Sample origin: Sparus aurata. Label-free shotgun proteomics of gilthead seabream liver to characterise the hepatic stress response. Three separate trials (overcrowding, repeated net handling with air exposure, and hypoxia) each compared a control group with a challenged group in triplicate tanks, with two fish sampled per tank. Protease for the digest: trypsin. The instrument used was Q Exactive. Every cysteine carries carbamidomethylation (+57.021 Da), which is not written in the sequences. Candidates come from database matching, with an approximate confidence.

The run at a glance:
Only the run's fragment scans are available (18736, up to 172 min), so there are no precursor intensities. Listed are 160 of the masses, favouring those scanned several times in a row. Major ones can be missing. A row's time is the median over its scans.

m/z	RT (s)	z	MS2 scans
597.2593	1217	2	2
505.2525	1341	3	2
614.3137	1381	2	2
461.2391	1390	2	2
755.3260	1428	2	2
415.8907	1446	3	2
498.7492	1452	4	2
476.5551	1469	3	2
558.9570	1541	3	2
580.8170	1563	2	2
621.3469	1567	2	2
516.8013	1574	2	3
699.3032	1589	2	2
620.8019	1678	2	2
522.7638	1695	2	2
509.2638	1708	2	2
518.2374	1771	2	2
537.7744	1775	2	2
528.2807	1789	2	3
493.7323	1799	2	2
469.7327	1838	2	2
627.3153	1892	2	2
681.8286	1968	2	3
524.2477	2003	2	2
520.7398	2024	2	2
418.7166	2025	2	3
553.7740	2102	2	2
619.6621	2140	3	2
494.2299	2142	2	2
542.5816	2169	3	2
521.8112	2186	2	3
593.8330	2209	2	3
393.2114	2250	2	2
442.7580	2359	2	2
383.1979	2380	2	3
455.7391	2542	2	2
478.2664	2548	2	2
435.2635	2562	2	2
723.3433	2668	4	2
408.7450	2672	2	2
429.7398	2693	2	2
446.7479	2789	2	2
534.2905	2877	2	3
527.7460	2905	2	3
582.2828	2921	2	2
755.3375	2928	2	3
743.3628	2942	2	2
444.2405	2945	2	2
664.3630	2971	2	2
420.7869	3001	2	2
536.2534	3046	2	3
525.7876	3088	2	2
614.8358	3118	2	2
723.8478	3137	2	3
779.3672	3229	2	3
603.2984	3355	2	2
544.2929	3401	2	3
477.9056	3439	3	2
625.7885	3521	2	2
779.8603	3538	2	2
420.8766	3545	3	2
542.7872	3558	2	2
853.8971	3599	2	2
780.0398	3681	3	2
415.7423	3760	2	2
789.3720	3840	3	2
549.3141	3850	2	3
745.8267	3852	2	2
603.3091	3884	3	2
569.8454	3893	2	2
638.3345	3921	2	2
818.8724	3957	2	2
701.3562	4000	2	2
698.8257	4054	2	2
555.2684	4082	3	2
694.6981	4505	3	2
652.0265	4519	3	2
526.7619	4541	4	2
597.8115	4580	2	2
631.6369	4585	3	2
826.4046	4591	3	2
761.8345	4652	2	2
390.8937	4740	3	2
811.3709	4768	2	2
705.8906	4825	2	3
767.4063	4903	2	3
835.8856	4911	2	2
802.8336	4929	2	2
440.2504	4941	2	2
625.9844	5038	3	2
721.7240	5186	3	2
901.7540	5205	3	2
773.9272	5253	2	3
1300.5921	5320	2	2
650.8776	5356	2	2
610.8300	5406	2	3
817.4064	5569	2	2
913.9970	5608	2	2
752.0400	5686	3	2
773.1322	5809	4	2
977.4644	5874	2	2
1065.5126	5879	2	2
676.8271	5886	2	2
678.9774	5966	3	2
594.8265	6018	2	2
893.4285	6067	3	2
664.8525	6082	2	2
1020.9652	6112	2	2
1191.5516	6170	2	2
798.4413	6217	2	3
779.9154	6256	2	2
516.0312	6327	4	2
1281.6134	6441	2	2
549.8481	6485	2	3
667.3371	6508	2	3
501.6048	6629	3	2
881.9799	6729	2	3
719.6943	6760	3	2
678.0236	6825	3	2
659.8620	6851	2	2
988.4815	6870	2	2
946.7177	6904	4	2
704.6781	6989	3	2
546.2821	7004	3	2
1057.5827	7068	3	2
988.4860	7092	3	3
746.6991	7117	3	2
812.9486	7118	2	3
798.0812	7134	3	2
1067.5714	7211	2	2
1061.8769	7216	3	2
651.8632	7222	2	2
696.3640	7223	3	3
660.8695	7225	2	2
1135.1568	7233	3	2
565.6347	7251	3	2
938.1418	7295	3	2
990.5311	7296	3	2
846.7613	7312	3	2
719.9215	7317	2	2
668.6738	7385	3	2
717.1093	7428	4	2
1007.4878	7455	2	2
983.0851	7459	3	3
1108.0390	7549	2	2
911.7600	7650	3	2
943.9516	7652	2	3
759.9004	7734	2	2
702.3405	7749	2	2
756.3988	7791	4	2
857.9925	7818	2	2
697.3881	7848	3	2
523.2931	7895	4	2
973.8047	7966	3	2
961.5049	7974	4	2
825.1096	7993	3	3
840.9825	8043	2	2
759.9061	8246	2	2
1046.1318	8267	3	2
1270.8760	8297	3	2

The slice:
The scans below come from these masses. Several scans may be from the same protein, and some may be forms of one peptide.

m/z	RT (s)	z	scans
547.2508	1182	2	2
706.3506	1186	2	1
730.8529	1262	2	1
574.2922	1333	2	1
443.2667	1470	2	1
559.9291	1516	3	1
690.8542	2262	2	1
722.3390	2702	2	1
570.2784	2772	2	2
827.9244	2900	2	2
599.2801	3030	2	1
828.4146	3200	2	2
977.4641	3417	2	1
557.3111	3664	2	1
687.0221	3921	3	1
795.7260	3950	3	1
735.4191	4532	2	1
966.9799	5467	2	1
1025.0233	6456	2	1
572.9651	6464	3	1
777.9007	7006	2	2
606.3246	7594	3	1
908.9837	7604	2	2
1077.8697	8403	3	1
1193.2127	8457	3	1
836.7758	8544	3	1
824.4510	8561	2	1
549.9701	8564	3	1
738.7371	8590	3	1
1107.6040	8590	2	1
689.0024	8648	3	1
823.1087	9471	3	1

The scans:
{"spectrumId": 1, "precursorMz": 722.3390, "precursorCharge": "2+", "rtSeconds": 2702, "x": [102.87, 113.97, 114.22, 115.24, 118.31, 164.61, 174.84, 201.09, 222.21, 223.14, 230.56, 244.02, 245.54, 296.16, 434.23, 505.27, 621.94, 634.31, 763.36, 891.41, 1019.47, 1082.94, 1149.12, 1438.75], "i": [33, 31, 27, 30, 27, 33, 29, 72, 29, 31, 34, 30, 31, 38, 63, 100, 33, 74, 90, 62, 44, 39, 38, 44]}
Suggested sequence: (pyro)-QLAEQQEEASTAR
ID confidence: 0.99
Runners-up: none found
Fragment ions: {"201.09": "internal AE", "296.16": "b3", "434.23": "y4", "505.27": "y5", "634.31": "y6", "763.36": "y7", "891.41": "y8", "1019.47": "y9"}

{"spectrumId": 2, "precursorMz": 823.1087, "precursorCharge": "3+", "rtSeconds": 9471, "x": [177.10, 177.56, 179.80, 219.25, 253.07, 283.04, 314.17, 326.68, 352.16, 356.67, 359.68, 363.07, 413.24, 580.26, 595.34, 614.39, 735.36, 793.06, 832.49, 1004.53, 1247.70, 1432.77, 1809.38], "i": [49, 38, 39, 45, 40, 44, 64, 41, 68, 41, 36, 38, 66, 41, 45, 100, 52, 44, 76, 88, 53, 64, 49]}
Suggested sequence: GFFASLVDVVVESLGDAFPELKK
ID confidence: 0.60
Runners-up: none found
Fragment ions: {"177.10": "a2", "314.17": "internal VDV", "352.16": "b3", "413.24": "internal VDVV", "614.39": "y5", "832.49": "y7", "1004.53": "y9", "1432.77": "y13"}

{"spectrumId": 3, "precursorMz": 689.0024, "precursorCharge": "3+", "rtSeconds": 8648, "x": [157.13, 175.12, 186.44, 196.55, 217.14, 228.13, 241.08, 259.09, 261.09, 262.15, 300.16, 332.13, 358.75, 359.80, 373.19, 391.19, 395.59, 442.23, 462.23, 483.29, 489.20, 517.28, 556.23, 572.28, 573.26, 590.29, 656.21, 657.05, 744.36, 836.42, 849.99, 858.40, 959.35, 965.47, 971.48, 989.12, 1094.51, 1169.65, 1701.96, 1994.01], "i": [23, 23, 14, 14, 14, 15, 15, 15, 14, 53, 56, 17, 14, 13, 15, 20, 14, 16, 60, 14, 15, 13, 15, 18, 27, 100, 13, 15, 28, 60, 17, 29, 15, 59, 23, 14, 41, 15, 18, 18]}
Suggested sequence: LADLMEANLEEFVQAESR
ID confidence: 0.99
Runners-up: none found
Fragment ions: {"157.13": "a2", "175.12": "y1", "228.13": "internal NL", "241.08": "internal EE-18", "259.09": "internal EE", "261.09": "internal ME", "262.15": "y2", "300.16": "b3", "332.13": "internal MEA", "373.19": "y3-18", "391.19": "y3", "462.23": "y4", "489.20": "internal DLME", "572.28": "y5-18", "573.26": "y5-17", "590.29": "y5", "744.36": "b7", "836.42": "y7", "858.40": "b8", "965.47": "y8", "971.48": "b9", "1094.51": "y9"}

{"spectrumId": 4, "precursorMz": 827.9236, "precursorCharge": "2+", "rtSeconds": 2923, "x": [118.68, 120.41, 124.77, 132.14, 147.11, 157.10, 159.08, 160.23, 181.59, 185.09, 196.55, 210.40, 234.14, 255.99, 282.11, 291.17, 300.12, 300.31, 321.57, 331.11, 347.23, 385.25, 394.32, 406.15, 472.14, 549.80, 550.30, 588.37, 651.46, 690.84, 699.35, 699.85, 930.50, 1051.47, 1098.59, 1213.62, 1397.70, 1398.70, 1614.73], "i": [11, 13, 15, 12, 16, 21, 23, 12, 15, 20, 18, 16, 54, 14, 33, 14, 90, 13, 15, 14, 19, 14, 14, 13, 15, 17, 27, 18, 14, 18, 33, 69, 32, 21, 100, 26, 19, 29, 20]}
Suggested sequence: TGVPSDPANNNGALISK
ID confidence: 0.99
Runners-up: none found
Fragment ions: {"147.11": "y1", "159.08": "b2", "234.14": "y2", "282.11": "internal PSD-18", "300.12": "internal PSD", "347.23": "y3", "549.80": "y11^2", "588.37": "y6", "690.84": "y14-17^2", "699.35": "y14^2", "930.50": "y9", "1098.59": "y11", "1213.62": "y12", "1397.70": "y14", "1398.70": "y14 iso1"}

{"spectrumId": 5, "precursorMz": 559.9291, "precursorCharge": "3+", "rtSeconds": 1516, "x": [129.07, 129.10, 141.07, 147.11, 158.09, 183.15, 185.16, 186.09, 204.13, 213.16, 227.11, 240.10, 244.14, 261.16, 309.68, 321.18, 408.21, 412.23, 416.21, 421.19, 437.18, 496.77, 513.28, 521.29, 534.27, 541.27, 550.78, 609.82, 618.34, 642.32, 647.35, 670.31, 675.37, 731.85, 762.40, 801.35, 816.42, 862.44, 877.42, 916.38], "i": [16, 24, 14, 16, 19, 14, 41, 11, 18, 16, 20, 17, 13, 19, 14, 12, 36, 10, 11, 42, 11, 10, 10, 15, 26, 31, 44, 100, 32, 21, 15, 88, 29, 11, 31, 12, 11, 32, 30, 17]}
Suggested sequence: SRPAEEMDSGPISSSK
ID confidence: 0.99
Runners-up: none found
Fragment ions: {"129.10": "y1-18", "147.11": "y1", "227.11": "b2-17", "244.14": "b2", "309.68": "y6^2", "321.18": "y3", "408.21": "y4", "412.23": "b4", "513.28": "a5", "521.29": "y5", "541.27": "b5", "618.34": "y6", "642.32": "a6", "670.31": "b6", "675.37": "y7", "762.40": "y8", "801.35": "b7", "877.42": "y9", "916.38": "b8"}
Another precursor seems to contribute: QQGGTLICGGK (2+, m/z 559.79): y2 204.13, y3 261.16, y4 421.19, y5 534.27, y6 647.35, y9 862.44

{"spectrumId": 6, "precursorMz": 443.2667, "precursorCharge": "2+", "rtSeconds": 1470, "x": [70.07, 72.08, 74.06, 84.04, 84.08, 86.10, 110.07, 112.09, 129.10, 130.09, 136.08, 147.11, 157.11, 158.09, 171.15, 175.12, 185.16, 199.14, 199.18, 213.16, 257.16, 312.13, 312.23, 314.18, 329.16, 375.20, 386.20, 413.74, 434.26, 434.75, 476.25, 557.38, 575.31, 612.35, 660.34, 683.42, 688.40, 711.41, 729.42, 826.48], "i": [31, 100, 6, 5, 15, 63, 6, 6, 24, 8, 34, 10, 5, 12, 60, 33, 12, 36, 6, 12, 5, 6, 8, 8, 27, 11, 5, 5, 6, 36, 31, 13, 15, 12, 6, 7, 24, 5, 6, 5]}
Suggested sequence: RGDIIGVR
ID confidence: 0.98
Runners-up: none found
Fragment ions: {"72.08": "imm V", "86.10": "imm L/I", "112.09": "imm R-17", "157.11": "y1-18", "158.09": "y1-17", "175.12": "y1", "257.16": "y2-17", "312.13": "b3-17", "314.18": "y3-17", "329.16": "b3", "434.26": "precursor-18^2", "434.75": "precursor-17^2", "557.38": "y5", "612.35": "b6", "683.42": "a7", "711.41": "b7", "729.42": "y7"}
Another precursor seems to contribute: VVIVTGGNK (2+, m/z 443.77): y1 147.11, b2 199.14, b3 312.23, y4 375.20, y5 476.25, y6 575.31, y7 688.40

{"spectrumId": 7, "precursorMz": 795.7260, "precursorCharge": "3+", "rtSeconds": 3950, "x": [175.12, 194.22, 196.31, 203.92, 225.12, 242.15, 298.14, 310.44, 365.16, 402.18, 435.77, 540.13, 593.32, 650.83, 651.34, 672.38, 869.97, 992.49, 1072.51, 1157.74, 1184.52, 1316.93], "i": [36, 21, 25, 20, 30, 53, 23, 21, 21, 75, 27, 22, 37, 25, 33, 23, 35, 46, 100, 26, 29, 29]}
Suggested sequence: IQCLQQQADDAEDRAQVLQR
ID confidence: 0.90
Runners-up: none found
Fragment ions: {"175.12": "y1", "225.12": "b2-17", "242.15": "b2", "402.18": "b3", "435.77": "y7^2", "593.32": "y10^2", "650.83": "y11^2", "651.34": "y11^2 iso1", "992.49": "y17^2", "1072.51": "y18^2"}

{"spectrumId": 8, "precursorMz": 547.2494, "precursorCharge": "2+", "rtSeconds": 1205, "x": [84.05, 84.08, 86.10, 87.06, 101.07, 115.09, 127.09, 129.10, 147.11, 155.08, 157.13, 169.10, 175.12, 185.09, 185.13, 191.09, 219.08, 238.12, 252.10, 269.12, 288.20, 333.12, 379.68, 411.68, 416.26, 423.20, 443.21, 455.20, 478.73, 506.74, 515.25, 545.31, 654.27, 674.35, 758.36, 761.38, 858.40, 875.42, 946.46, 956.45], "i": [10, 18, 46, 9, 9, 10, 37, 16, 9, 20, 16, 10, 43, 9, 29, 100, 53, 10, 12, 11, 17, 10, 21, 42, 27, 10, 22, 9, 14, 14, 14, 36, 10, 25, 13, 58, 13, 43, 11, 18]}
Suggested sequence: M(ox)ANSEEQLR
ID confidence: 0.99
Runners-up: none found
Fragment ions: {"84.05": "imm E-18", "86.10": "imm L/I", "87.06": "imm N", "101.07": "imm Q", "155.08": "b2-64", "175.12": "y1", "191.09": "a2", "219.08": "b2", "269.12": "b3-64", "288.20": "y2", "333.12": "b3", "416.26": "y3", "515.25": "precursor-64^2", "545.31": "y4", "674.35": "y5", "761.38": "y6", "858.40": "y7-17", "875.42": "y7", "946.46": "y8"}

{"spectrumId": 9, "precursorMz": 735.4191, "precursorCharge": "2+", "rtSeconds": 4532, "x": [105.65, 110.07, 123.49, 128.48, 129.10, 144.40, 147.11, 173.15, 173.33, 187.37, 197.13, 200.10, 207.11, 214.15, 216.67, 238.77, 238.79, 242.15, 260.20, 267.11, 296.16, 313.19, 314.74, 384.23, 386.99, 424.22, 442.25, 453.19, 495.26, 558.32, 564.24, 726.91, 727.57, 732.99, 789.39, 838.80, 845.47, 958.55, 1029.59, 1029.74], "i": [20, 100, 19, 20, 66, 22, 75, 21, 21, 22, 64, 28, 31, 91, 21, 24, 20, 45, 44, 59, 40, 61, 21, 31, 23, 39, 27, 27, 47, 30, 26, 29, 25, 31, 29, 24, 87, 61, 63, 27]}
Suggested sequence: QLAQAISEQQLIK
ID confidence: 0.99
Runners-up: none found
Fragment ions: {"129.10": "y1-18", "147.11": "y1", "200.10": "internal AQ", "214.15": "a2", "242.15": "b2", "260.20": "y2", "296.16": "b3-17", "313.19": "b3", "384.23": "internal LAQA", "424.22": "b4-17", "495.26": "b5-17", "845.47": "y7", "958.55": "y8", "1029.59": "y9"}

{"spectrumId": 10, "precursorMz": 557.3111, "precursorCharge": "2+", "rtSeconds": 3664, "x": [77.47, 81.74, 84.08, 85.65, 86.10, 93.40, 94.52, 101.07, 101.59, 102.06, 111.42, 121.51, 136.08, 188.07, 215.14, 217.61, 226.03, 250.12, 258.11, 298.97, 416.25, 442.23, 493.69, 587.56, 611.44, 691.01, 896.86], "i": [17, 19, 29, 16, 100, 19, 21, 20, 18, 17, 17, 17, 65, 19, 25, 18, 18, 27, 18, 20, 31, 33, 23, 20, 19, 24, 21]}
Suggested sequence: TEPALVSGQVL
ID confidence: 0.60
Runners-up: none found
Fragment ions: {"86.10": "imm L/I", "101.07": "imm Q", "102.06": "imm E", "416.25": "y4"}

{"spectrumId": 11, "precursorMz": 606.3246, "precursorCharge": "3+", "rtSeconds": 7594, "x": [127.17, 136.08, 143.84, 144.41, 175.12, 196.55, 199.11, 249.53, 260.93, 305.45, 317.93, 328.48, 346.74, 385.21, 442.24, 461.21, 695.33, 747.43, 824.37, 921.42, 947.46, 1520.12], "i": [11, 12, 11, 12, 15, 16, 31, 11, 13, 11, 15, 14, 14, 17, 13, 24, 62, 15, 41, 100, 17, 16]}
Suggested sequence: LPSVTTIAIPEGYNWR
ID confidence: 0.90
Runners-up: none found
Fragment ions: {"136.08": "imm Y", "175.12": "y1", "385.21": "internal PSVT", "461.21": "y7^2", "695.33": "y5", "824.37": "y6", "921.42": "y7"}

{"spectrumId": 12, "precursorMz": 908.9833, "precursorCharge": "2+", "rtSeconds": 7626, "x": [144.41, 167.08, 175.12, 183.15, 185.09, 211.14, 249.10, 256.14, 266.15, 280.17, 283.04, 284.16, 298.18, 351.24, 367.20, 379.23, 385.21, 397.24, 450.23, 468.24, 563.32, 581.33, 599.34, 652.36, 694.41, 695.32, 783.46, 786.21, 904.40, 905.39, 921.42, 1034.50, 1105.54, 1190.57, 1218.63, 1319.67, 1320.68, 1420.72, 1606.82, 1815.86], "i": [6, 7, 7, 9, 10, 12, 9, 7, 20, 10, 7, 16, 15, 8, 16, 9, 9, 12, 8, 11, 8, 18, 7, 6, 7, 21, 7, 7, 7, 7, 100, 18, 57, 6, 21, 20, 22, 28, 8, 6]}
Same neutral mass as scan 11, at another charge. Recurring here: scan 11's y1, y5 and y7.
Suggested sequence: LPSVTTIAIPEGYNWR
ID confidence: 0.99
Runners-up: none found
Fragment ions: {"167.08": "internal PS-18", "175.12": "y1", "183.15": "a2", "185.09": "internal PS", "211.14": "b2", "266.15": "internal PSV-18", "280.17": "b3-18", "284.16": "internal PSV", "298.18": "b3", "379.23": "b4-18", "385.21": "internal PSVT", "397.24": "b4", "581.33": "b6-18", "599.34": "b6", "694.41": "b7-18", "695.32": "y5", "783.46": "b8", "904.40": "y7-17", "921.42": "y7", "1034.50": "y8", "1105.54": "y9", "1218.63": "y10", "1319.67": "y11", "1320.68": "y11 iso1", "1420.72": "y12", "1606.82": "y14"}

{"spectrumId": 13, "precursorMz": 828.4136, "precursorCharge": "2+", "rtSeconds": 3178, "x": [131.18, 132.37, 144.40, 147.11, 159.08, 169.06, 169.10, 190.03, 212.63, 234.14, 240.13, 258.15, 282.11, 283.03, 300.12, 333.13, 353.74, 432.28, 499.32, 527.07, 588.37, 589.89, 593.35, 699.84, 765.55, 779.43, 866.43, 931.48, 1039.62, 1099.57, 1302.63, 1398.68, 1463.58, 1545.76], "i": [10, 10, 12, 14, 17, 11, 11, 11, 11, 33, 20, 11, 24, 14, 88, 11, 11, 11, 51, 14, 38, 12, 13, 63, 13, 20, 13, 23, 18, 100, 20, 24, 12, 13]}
Compared with scan 4, this peptide measures about 0.98 Da heavier. The peaks in common include that scan's b2, y1, y2 and y6. Moved by the same mass, divided by the ion's charge: that scan's y9 to 931.48, y11 to 1099.57, y14 to 1398.68, y14^2 to 699.84.
Suggested sequence: TGVPSDPANNN(deam)GALISK
ID confidence: 0.80
Runners-up: none found
Fragment ions: {"147.11": "y1", "159.08": "b2", "169.10": "internal PA", "234.14": "y2", "240.13": "b3-18", "258.15": "b3", "282.11": "internal PSD-18", "300.12": "internal PSD", "588.37": "y6", "699.84": "y14^2", "931.48": "y9", "1099.57": "y11", "1398.68": "y14"}

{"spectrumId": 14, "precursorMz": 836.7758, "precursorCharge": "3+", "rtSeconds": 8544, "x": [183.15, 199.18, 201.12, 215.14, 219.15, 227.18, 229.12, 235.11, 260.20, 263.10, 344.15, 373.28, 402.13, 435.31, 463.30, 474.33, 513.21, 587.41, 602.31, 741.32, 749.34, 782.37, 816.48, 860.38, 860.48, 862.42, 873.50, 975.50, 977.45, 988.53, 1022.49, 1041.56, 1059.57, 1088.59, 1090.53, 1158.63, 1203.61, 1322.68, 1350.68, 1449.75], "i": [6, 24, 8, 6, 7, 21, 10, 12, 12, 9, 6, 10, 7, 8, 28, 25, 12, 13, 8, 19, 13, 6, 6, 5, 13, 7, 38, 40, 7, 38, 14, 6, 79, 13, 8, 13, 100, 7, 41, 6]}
Suggested sequence: IIVHPNWDIDFVADGNDLTLLK
ID confidence: 0.99
Runners-up: none found
Fragment ions: {"199.18": "a2", "201.12": "internal DI-28", "215.14": "internal LT", "227.18": "b2", "229.12": "internal DI", "235.11": "internal DF-28", "260.20": "y2", "263.10": "internal DF", "344.15": "internal DID", "373.28": "y3", "402.13": "internal DGND", "435.31": "a4", "463.30": "b4", "474.33": "y4", "513.21": "internal PNWD", "587.41": "y5", "602.31": "b10^2", "741.32": "internal PNWDID", "816.48": "y7", "860.48": "b7", "873.50": "y8", "975.50": "b8", "988.53": "y9", "1041.56": "y10-18", "1059.57": "y10", "1088.59": "b9", "1158.63": "y11", "1203.61": "b10", "1322.68": "a11", "1350.68": "b11", "1449.75": "b12"}

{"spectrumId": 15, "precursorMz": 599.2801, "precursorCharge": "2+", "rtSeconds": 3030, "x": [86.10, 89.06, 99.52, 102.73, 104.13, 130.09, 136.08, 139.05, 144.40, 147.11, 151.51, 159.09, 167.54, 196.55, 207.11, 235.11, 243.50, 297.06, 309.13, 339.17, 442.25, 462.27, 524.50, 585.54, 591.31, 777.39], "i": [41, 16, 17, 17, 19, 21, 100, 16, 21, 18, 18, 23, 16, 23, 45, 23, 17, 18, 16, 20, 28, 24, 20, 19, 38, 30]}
Suggested sequence: YAGEWETSVR
ID confidence: 0.90
Runners-up: none found
Fragment ions: {"136.08": "imm Y", "159.09": "imm W", "207.11": "a2", "235.11": "b2", "462.27": "y4", "591.31": "y5", "777.39": "y6"}

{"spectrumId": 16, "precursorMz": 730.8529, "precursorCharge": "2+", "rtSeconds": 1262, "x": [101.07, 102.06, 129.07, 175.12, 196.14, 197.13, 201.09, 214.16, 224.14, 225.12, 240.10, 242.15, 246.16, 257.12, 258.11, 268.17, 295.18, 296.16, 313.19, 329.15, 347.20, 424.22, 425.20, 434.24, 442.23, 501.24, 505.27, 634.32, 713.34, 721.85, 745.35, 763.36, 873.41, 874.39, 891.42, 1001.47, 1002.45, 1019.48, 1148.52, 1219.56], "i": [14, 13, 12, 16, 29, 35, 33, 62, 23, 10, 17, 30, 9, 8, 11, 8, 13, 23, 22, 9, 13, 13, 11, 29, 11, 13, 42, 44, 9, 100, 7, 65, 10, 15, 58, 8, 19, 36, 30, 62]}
Compared with scan 1, this peptide measures about 17.03 Da heavier. The peaks in common include that scan's y4, y5, y6, y7, y8 and y9. Moved by the same mass: that scan's b3 to 313.19.
Suggested sequence: QLAEQQEEASTAR
ID confidence: 0.99
Runners-up: none found
Fragment ions: {"101.07": "a1", "102.06": "imm E", "175.12": "y1", "201.09": "internal AE", "214.16": "a2", "224.14": "b2-18", "225.12": "b2-17", "240.10": "internal EQ-18", "242.15": "b2", "246.16": "y2", "257.12": "internal QQ", "258.11": "internal EQ", "295.18": "b3-18", "296.16": "b3-17", "313.19": "b3", "329.15": "internal AEQ", "347.20": "y3", "424.22": "b4-18", "425.20": "b4-17", "434.24": "y4", "442.23": "b4", "501.24": "y9-18^2", "505.27": "y5", "634.32": "y6", "721.85": "precursor-18^2", "745.35": "y7-18", "763.36": "y7", "873.41": "y8-18", "874.39": "y8-17", "891.42": "y8", "1001.47": "y9-18", "1002.45": "y9-17", "1019.48": "y9", "1148.52": "y10", "1219.56": "y11"}

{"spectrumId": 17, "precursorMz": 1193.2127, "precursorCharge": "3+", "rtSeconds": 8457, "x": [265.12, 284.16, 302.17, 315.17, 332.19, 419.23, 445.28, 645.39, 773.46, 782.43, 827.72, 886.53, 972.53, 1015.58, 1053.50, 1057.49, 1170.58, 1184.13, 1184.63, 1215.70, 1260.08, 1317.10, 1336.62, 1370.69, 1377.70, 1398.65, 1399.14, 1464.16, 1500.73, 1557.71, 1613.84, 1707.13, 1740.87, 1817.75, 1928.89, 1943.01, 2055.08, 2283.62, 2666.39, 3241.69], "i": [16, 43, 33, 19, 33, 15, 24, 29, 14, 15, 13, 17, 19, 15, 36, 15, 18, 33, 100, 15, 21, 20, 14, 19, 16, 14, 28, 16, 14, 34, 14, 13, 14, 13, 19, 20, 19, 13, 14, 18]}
Suggested sequence: SLTYSTEYDEFVVDSYRWPADSMTVQSCKL
ID confidence: 0.60
Runners-up: none found
Fragment ions: {"284.16": "b3-18", "302.17": "b3", "315.17": "internal VQS", "1053.50": "y9", "1317.10": "y22^2", "1336.62": "y12", "1398.65": "y23^2", "1399.14": "y23^2 iso1", "1928.89": "y16"}

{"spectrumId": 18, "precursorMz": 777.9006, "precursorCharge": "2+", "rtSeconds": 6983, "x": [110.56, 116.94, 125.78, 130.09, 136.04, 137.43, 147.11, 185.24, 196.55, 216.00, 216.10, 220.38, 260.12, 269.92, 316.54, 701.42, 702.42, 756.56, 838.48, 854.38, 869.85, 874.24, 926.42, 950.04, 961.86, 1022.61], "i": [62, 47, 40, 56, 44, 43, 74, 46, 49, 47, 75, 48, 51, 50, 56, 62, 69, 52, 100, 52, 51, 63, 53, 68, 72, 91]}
Suggested sequence: TNADMALHALADALK
ID confidence: 0.90
Runners-up: none found
Fragment ions: {"130.09": "y1-17", "147.11": "y1", "216.10": "b2", "701.42": "y7", "838.48": "y8", "854.38": "b8", "1022.61": "y10"}

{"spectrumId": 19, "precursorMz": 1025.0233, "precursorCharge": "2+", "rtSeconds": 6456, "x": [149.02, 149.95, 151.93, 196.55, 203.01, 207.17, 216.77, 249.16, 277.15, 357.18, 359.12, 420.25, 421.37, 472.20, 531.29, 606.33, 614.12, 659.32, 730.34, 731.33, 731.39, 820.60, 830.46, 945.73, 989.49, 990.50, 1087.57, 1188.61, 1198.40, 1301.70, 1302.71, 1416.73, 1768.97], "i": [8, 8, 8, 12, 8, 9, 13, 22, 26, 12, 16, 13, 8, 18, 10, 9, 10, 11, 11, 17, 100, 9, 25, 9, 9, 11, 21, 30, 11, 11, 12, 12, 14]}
Suggested sequence: LYLDQDLTQEVPVDSSVK
ID confidence: 0.90
Runners-up: none found
Fragment ions: {"249.16": "a2", "277.15": "b2", "357.18": "internal LDQ", "359.12": "internal DQD", "420.25": "y4", "472.20": "internal LDQD", "730.34": "b6-18", "731.33": "b6-17", "731.39": "y7", "830.46": "y8", "1087.57": "y10", "1188.61": "y11", "1301.70": "y12", "1302.71": "y12 iso1", "1416.73": "y13"}

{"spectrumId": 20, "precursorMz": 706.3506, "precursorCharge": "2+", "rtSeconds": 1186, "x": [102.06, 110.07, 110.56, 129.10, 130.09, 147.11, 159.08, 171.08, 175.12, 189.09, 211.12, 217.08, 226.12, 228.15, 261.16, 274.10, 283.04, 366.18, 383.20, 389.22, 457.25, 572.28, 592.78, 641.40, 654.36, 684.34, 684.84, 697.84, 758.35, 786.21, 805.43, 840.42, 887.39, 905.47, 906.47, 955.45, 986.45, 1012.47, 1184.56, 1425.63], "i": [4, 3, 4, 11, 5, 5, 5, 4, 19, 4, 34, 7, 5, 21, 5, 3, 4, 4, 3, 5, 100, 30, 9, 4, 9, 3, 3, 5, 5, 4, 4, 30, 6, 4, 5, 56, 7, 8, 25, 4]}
Suggested sequence: ARPTVEADDGPQR
ID confidence: 0.99
Runners-up: none found
Fragment ions: {"102.06": "imm E", "175.12": "y1", "211.12": "b2-17", "226.12": "internal PQ", "228.15": "b2", "383.20": "y3-17", "457.25": "y4", "572.28": "y5", "592.78": "y11^2", "654.36": "b6", "697.84": "precursor-17^2", "758.35": "y7", "840.42": "b8", "887.39": "y8", "955.45": "b9", "986.45": "y9", "1012.47": "b10", "1184.56": "y11"}

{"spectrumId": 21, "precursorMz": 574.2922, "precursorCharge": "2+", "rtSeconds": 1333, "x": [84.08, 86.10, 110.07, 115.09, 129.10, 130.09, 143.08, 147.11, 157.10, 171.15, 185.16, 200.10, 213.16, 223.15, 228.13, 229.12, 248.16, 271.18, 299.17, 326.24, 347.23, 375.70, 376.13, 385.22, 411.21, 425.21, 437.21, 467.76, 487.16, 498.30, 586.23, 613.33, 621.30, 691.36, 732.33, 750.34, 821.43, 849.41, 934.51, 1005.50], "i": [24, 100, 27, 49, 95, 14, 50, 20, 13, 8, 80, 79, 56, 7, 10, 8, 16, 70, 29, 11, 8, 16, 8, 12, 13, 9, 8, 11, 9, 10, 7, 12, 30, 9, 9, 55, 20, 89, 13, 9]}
Suggested sequence: AAGVVECNTVK
ID confidence: 0.98
Runners-up: none found
Fragment ions: {"84.08": "imm K-17", "115.09": "a2", "129.10": "y1-18", "130.09": "y1-17", "143.08": "b2", "147.11": "y1", "157.10": "internal GV", "200.10": "b3", "228.13": "internal AGV", "229.12": "internal VE", "271.18": "a4", "299.17": "b4", "347.23": "y3", "376.13": "internal CNT", "425.21": "y7^2", "621.30": "y5", "732.33": "y6-18", "750.34": "y6", "849.41": "y7", "1005.50": "y9"}
Another precursor seems to contribute: IVIAHDIHTK (2+, m/z 573.84): b2 213.16, y2 248.16, b3 326.24, y3 385.22, y4 498.30, y5 613.33, y7 821.43, y8 934.51

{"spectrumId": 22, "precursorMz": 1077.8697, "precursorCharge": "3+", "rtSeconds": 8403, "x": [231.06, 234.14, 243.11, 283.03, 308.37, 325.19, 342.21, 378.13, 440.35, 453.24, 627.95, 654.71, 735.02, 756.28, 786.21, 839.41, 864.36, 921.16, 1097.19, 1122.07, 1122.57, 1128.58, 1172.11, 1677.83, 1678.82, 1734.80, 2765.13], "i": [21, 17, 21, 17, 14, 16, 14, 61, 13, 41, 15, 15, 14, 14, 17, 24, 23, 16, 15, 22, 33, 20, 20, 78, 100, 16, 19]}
Suggested sequence: DDFLGQVDVPLNQIPTENPNTERPFTFK
ID confidence: 0.60
Runners-up: none found
Fragment ions: {"231.06": "b2", "325.19": "internal PLN", "378.13": "b3", "453.24": "internal PLNQ", "839.41": "y14^2", "1122.07": "y19^2", "1122.57": "y19^2 iso1", "1677.83": "y14"}

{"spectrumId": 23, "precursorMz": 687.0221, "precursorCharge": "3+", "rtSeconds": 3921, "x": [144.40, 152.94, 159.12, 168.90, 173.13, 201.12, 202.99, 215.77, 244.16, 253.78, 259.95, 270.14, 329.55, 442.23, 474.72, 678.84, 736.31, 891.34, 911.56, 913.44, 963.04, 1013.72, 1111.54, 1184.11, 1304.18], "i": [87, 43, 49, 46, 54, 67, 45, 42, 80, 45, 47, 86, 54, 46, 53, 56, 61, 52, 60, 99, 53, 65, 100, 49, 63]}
Suggested sequence: ISSIAEPLHPTPPMGSEAPK
ID confidence: 0.60
Runners-up: none found
Fragment ions: {"173.13": "a2", "201.12": "b2", "244.16": "y2", "270.14": "b3-18", "913.44": "y9", "1111.54": "y11"}

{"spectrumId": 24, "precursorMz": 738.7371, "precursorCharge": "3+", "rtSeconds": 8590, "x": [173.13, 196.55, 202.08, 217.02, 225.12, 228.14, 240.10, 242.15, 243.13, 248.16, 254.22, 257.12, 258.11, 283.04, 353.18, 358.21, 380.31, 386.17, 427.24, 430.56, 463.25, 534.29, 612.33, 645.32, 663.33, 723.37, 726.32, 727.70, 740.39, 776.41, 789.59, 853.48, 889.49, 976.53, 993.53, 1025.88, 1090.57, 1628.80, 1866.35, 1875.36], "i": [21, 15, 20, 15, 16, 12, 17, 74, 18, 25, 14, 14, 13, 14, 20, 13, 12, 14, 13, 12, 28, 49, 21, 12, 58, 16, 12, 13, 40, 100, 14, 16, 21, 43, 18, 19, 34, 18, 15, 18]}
Suggested sequence: IQLEQQLASINSLLEASQTK
ID confidence: 0.99
Runners-up: none found
Fragment ions: {"202.08": "internal NS", "225.12": "b2-17", "228.14": "internal IN", "240.10": "internal EQ-18", "242.15": "b2", "243.13": "internal LE", "248.16": "y2", "257.12": "internal QQ", "258.11": "internal EQ", "358.21": "y3-18", "386.17": "internal EQQ", "463.25": "y4", "534.29": "y5", "612.33": "b5", "645.32": "y6-18", "663.33": "y6", "723.37": "b6-17", "740.39": "b6", "776.41": "y7", "853.48": "b7", "889.49": "y8", "976.53": "y9", "993.53": "b9-18", "1090.57": "y10"}

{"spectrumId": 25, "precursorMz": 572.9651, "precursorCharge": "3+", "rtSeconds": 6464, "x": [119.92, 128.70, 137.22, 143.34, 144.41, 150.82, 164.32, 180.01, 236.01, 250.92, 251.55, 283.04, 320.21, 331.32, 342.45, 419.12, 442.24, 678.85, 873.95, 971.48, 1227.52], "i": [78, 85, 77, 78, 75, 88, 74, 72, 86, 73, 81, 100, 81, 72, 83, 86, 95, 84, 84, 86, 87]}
Suggested sequence: AVQRSEYHLWDGKK
ID confidence: 0.60
Runners-up: none found
Fragment ions: {"442.24": "y7^2", "971.48": "b8"}

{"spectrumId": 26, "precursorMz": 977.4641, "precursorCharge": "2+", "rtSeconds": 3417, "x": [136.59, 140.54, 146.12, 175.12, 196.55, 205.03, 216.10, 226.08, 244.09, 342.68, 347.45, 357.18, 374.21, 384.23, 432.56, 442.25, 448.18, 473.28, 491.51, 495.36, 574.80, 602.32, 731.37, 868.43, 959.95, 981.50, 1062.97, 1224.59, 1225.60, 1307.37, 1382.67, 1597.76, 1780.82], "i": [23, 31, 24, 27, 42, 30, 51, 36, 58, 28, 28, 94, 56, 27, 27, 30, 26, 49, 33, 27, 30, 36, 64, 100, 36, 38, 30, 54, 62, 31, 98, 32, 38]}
Suggested sequence: NELSQSAENLHEEVAQR
ID confidence: 0.99
Runners-up: none found
Fragment ions: {"175.12": "y1", "216.10": "a2", "226.08": "b2-18", "244.09": "b2", "357.18": "b3", "374.21": "y3", "473.28": "y4", "602.32": "y5", "731.37": "y6", "868.43": "y7", "981.50": "y8", "1224.59": "y10", "1225.60": "y10 iso1", "1382.67": "y12", "1597.76": "y14"}

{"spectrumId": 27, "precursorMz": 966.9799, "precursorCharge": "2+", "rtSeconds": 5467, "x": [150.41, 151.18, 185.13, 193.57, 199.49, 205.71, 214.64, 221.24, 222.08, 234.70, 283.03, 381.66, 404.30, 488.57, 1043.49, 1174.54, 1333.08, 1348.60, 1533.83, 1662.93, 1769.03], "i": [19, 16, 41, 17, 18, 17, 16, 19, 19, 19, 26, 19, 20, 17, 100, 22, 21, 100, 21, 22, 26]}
Suggested sequence: ALVSTISSMPFSEAEAHR
ID confidence: 0.60
Runners-up: none found
Fragment ions: {"185.13": "b2", "1043.49": "y9", "1174.54": "y10", "1348.60": "y12"}

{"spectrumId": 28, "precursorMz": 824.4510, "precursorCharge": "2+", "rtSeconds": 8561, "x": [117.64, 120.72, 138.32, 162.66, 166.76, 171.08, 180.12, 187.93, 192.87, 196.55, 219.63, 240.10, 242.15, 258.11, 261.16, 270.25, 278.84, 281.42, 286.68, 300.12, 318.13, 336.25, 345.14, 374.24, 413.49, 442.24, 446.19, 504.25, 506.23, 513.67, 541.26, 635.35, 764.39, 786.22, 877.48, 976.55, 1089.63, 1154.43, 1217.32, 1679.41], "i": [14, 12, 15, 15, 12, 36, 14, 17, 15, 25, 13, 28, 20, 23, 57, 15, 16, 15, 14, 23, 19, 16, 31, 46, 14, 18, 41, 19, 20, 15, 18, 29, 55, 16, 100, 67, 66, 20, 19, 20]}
Suggested sequence: TSEQLLVLENFIGGK
ID confidence: 0.99
Runners-up: none found
Fragment ions: {"171.08": "b2-18", "240.10": "internal EQ-18", "242.15": "internal QL", "258.11": "internal EQ", "261.16": "y3", "300.12": "b3-18", "318.13": "b3", "345.14": "internal SEQ", "374.24": "y4", "446.19": "b4", "504.25": "internal LENF", "541.26": "b5-18", "635.35": "y6", "764.39": "y7", "877.48": "y8", "976.55": "y9", "1089.63": "y10"}

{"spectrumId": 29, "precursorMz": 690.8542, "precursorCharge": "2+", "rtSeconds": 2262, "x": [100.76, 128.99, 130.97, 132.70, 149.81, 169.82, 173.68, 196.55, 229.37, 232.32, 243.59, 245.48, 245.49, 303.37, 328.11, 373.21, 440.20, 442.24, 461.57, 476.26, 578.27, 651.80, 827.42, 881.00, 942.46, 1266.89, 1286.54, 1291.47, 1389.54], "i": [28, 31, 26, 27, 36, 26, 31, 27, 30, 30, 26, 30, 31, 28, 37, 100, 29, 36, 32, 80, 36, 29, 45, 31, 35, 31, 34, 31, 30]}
Suggested sequence: IIPDDGPAAASPEK
ID confidence: 0.60
Runners-up: none found
Fragment ions: {"373.21": "y3", "827.42": "y9", "942.46": "y10"}

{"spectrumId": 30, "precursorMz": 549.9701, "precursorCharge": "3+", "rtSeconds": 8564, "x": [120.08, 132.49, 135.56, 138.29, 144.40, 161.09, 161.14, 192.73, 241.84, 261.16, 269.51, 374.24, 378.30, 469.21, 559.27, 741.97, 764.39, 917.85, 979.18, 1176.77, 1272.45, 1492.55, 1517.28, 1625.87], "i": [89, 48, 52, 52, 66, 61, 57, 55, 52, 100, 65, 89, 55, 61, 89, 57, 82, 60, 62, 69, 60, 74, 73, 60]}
Same neutral mass as scan 28, in a different charge state and at about the same time. The peaks in common include that scan's y3, y4 and y7.
Suggested sequence: TSEQLLVLENFIGGK
ID confidence: 0.90
Runners-up: none found
Fragment ions: {"120.08": "imm F", "161.09": "a2", "261.16": "y3", "374.24": "y4", "559.27": "b5", "764.39": "y7"}

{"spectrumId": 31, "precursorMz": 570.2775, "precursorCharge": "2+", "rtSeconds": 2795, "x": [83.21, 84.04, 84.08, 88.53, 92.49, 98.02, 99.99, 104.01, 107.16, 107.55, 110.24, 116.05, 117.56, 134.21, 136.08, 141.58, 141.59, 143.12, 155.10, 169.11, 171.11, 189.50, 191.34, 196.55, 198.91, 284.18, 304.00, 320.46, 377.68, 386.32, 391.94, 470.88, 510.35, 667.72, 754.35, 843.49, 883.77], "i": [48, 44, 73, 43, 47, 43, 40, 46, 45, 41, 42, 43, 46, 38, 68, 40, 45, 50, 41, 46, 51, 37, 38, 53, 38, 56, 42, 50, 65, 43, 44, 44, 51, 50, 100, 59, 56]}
Suggested sequence: VATNPYFDGR
ID confidence: 0.60
Runners-up: none found
Fragment ions: {"136.08": "imm Y", "143.12": "a2", "171.11": "b2", "377.68": "y6^2", "754.35": "y6"}

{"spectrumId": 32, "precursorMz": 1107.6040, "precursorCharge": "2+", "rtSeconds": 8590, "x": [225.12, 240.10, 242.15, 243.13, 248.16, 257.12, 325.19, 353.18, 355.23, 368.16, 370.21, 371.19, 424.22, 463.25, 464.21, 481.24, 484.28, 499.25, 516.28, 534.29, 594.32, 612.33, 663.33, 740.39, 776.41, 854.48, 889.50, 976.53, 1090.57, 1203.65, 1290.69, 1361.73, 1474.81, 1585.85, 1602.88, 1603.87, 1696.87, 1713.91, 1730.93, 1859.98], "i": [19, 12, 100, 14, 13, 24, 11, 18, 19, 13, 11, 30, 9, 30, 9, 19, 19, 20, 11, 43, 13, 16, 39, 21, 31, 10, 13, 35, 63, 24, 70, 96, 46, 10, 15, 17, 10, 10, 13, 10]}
Same neutral mass as scan 24, at another charge and at about the same time. Recurring here: that scan's y2, y4, y5, y6, y7, y8, y9 and y10.
Suggested sequence: IQLEQQLASINSLLEASQTK
ID confidence: 0.99
Runners-up: none found
Fragment ions: {"225.12": "b2-17", "242.15": "b2", "243.13": "internal LE", "248.16": "y2", "257.12": "internal QQ", "353.18": "internal QLE-18", "355.23": "b3", "370.21": "internal QQL", "371.19": "internal QLE", "463.25": "y4", "484.28": "b4", "499.25": "internal QLEQ", "516.28": "y5-18", "534.29": "y5", "594.32": "b5-18", "612.33": "b5", "663.33": "y6", "740.39": "b6", "776.41": "y7", "889.50": "y8", "976.53": "y9", "1090.57": "y10", "1203.65": "y11", "1290.69": "y12", "1361.73": "y13", "1474.81": "y14", "1585.85": "y15-17", "1602.88": "y15", "1603.87": "y15 iso1", "1713.91": "y16-17", "1730.93": "y16", "1859.98": "y17"}

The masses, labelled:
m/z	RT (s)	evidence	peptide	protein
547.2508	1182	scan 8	M(ox)ANSEEQLR	RRBP1
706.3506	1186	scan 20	ARPTVEADDGPQR	EIF4B
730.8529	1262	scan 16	QLAEQQEEASTAR	RRBP1
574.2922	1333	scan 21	AAGVVECNTVK	AMACR
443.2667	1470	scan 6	RGDIIGVR	KARS1
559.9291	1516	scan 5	SRPAEEMDSGPISSSK	CASP3
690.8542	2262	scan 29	IIPDDGPAAASPEK (uncertain)	ogdh, if the peptide is right
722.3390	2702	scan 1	(pyro)-QLAEQQEEASTAR	RRBP1
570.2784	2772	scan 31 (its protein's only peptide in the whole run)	VATNPYFDGR (uncertain)	ATL2, if the peptide is right (rests on one peptide)
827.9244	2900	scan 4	TGVPSDPANNNGALISK	ALDH8A1
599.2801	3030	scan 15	YAGEWETSVR	IARS1
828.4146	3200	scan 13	TGVPSDPANNN(deam)GALISK (uncertain)	ALDH8A1, if the peptide is right
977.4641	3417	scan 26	NELSQSAENLHEEVAQR	RRBP1
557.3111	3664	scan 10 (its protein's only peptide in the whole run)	TEPALVSGQVL (uncertain)	Uncharacterized protein (A0A671WHT6), if the peptide is right (rests on one peptide)
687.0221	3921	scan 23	ISSIAEPLHPTPPMGSEAPK (uncertain)	Uncharacterized protein (A0A671YKG0), if the peptide is right
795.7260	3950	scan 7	IQCLQQQADDAEDRAQVLQR	TPM4
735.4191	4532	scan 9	QLAQAISEQQLIK	C-type lectin domain family 4 member M-like (A0A671U7I0)
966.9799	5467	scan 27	ALVSTISSMPFSEAEAHR (uncertain)	RRBP1, if the peptide is right
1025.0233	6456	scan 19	LYLDQDLTQEVPVDSSVK	IARS1
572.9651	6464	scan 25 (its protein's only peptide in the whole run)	AVQRSEYHLWDGKK (uncertain)	KIAA0232 (A0A671XP69), if the peptide is right (rests on one peptide)
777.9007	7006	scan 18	TNADMALHALADALK	AGXT
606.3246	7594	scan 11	LPSVTTIAIPEGYNWR	AGXT
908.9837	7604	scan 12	LPSVTTIAIPEGYNWR	AGXT
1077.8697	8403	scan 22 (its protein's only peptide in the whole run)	DDFLGQVDVPLNQIPTENPNTERPFTFK (uncertain)	NEDD4, if the peptide is right (rests on one peptide)
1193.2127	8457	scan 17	SLTYSTEYDEFVVDSYRWPADSMTVQSCKL (uncertain)	ME1, if the peptide is right
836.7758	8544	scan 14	IIVHPNWDIDFVADGNDLTLLK	Proproteinase E-like (A0A671WFH4)
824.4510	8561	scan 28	TSEQLLVLENFIGGK	ALDH8A1
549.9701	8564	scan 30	TSEQLLVLENFIGGK	ALDH8A1
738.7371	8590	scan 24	IQLEQQLASINSLLEASQTK	RRBP1
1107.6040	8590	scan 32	IQLEQQLASINSLLEASQTK	RRBP1
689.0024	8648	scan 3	LADLMEANLEEFVQAESR	ALDH8A1
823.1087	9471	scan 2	GFFASLVDVVVESLGDAFPELKK (uncertain)	AARS, if the peptide is right

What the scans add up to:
- Scans 1, 8, 16, 24, 26 and 32: 4 peptides of Ribosome binding protein 1a (RRBP1, A0A671YV38). These scans cover residues 373-385, 609-628, 864-872 and 974-990 of its 1092 residues. Scan 27 may belong here too.
- Scans 3, 4, 28 and 30: 3 peptides of 2-aminomuconic semialdehyde dehydrogenase (ALDH8A1, A0A671W9X5). These scans cover residues 4-18, 77-94 and 317-333 of its 488 residues. Scan 13 may belong here too.
- Scans 11, 12 and 18: 2 peptides of Alanine--glyoxylate aminotransferase (AGXT, A0A671UVS9). These scans cover residues 415-430 and 468-482 of its 489 residues.
- Scans 15 and 19: 2 peptides of Isoleucine--tRNA ligase, cytoplasmic (IARS1, A0A671U5C9). These scans cover residues 153-162 and 1259-1276 of its 1294 residues.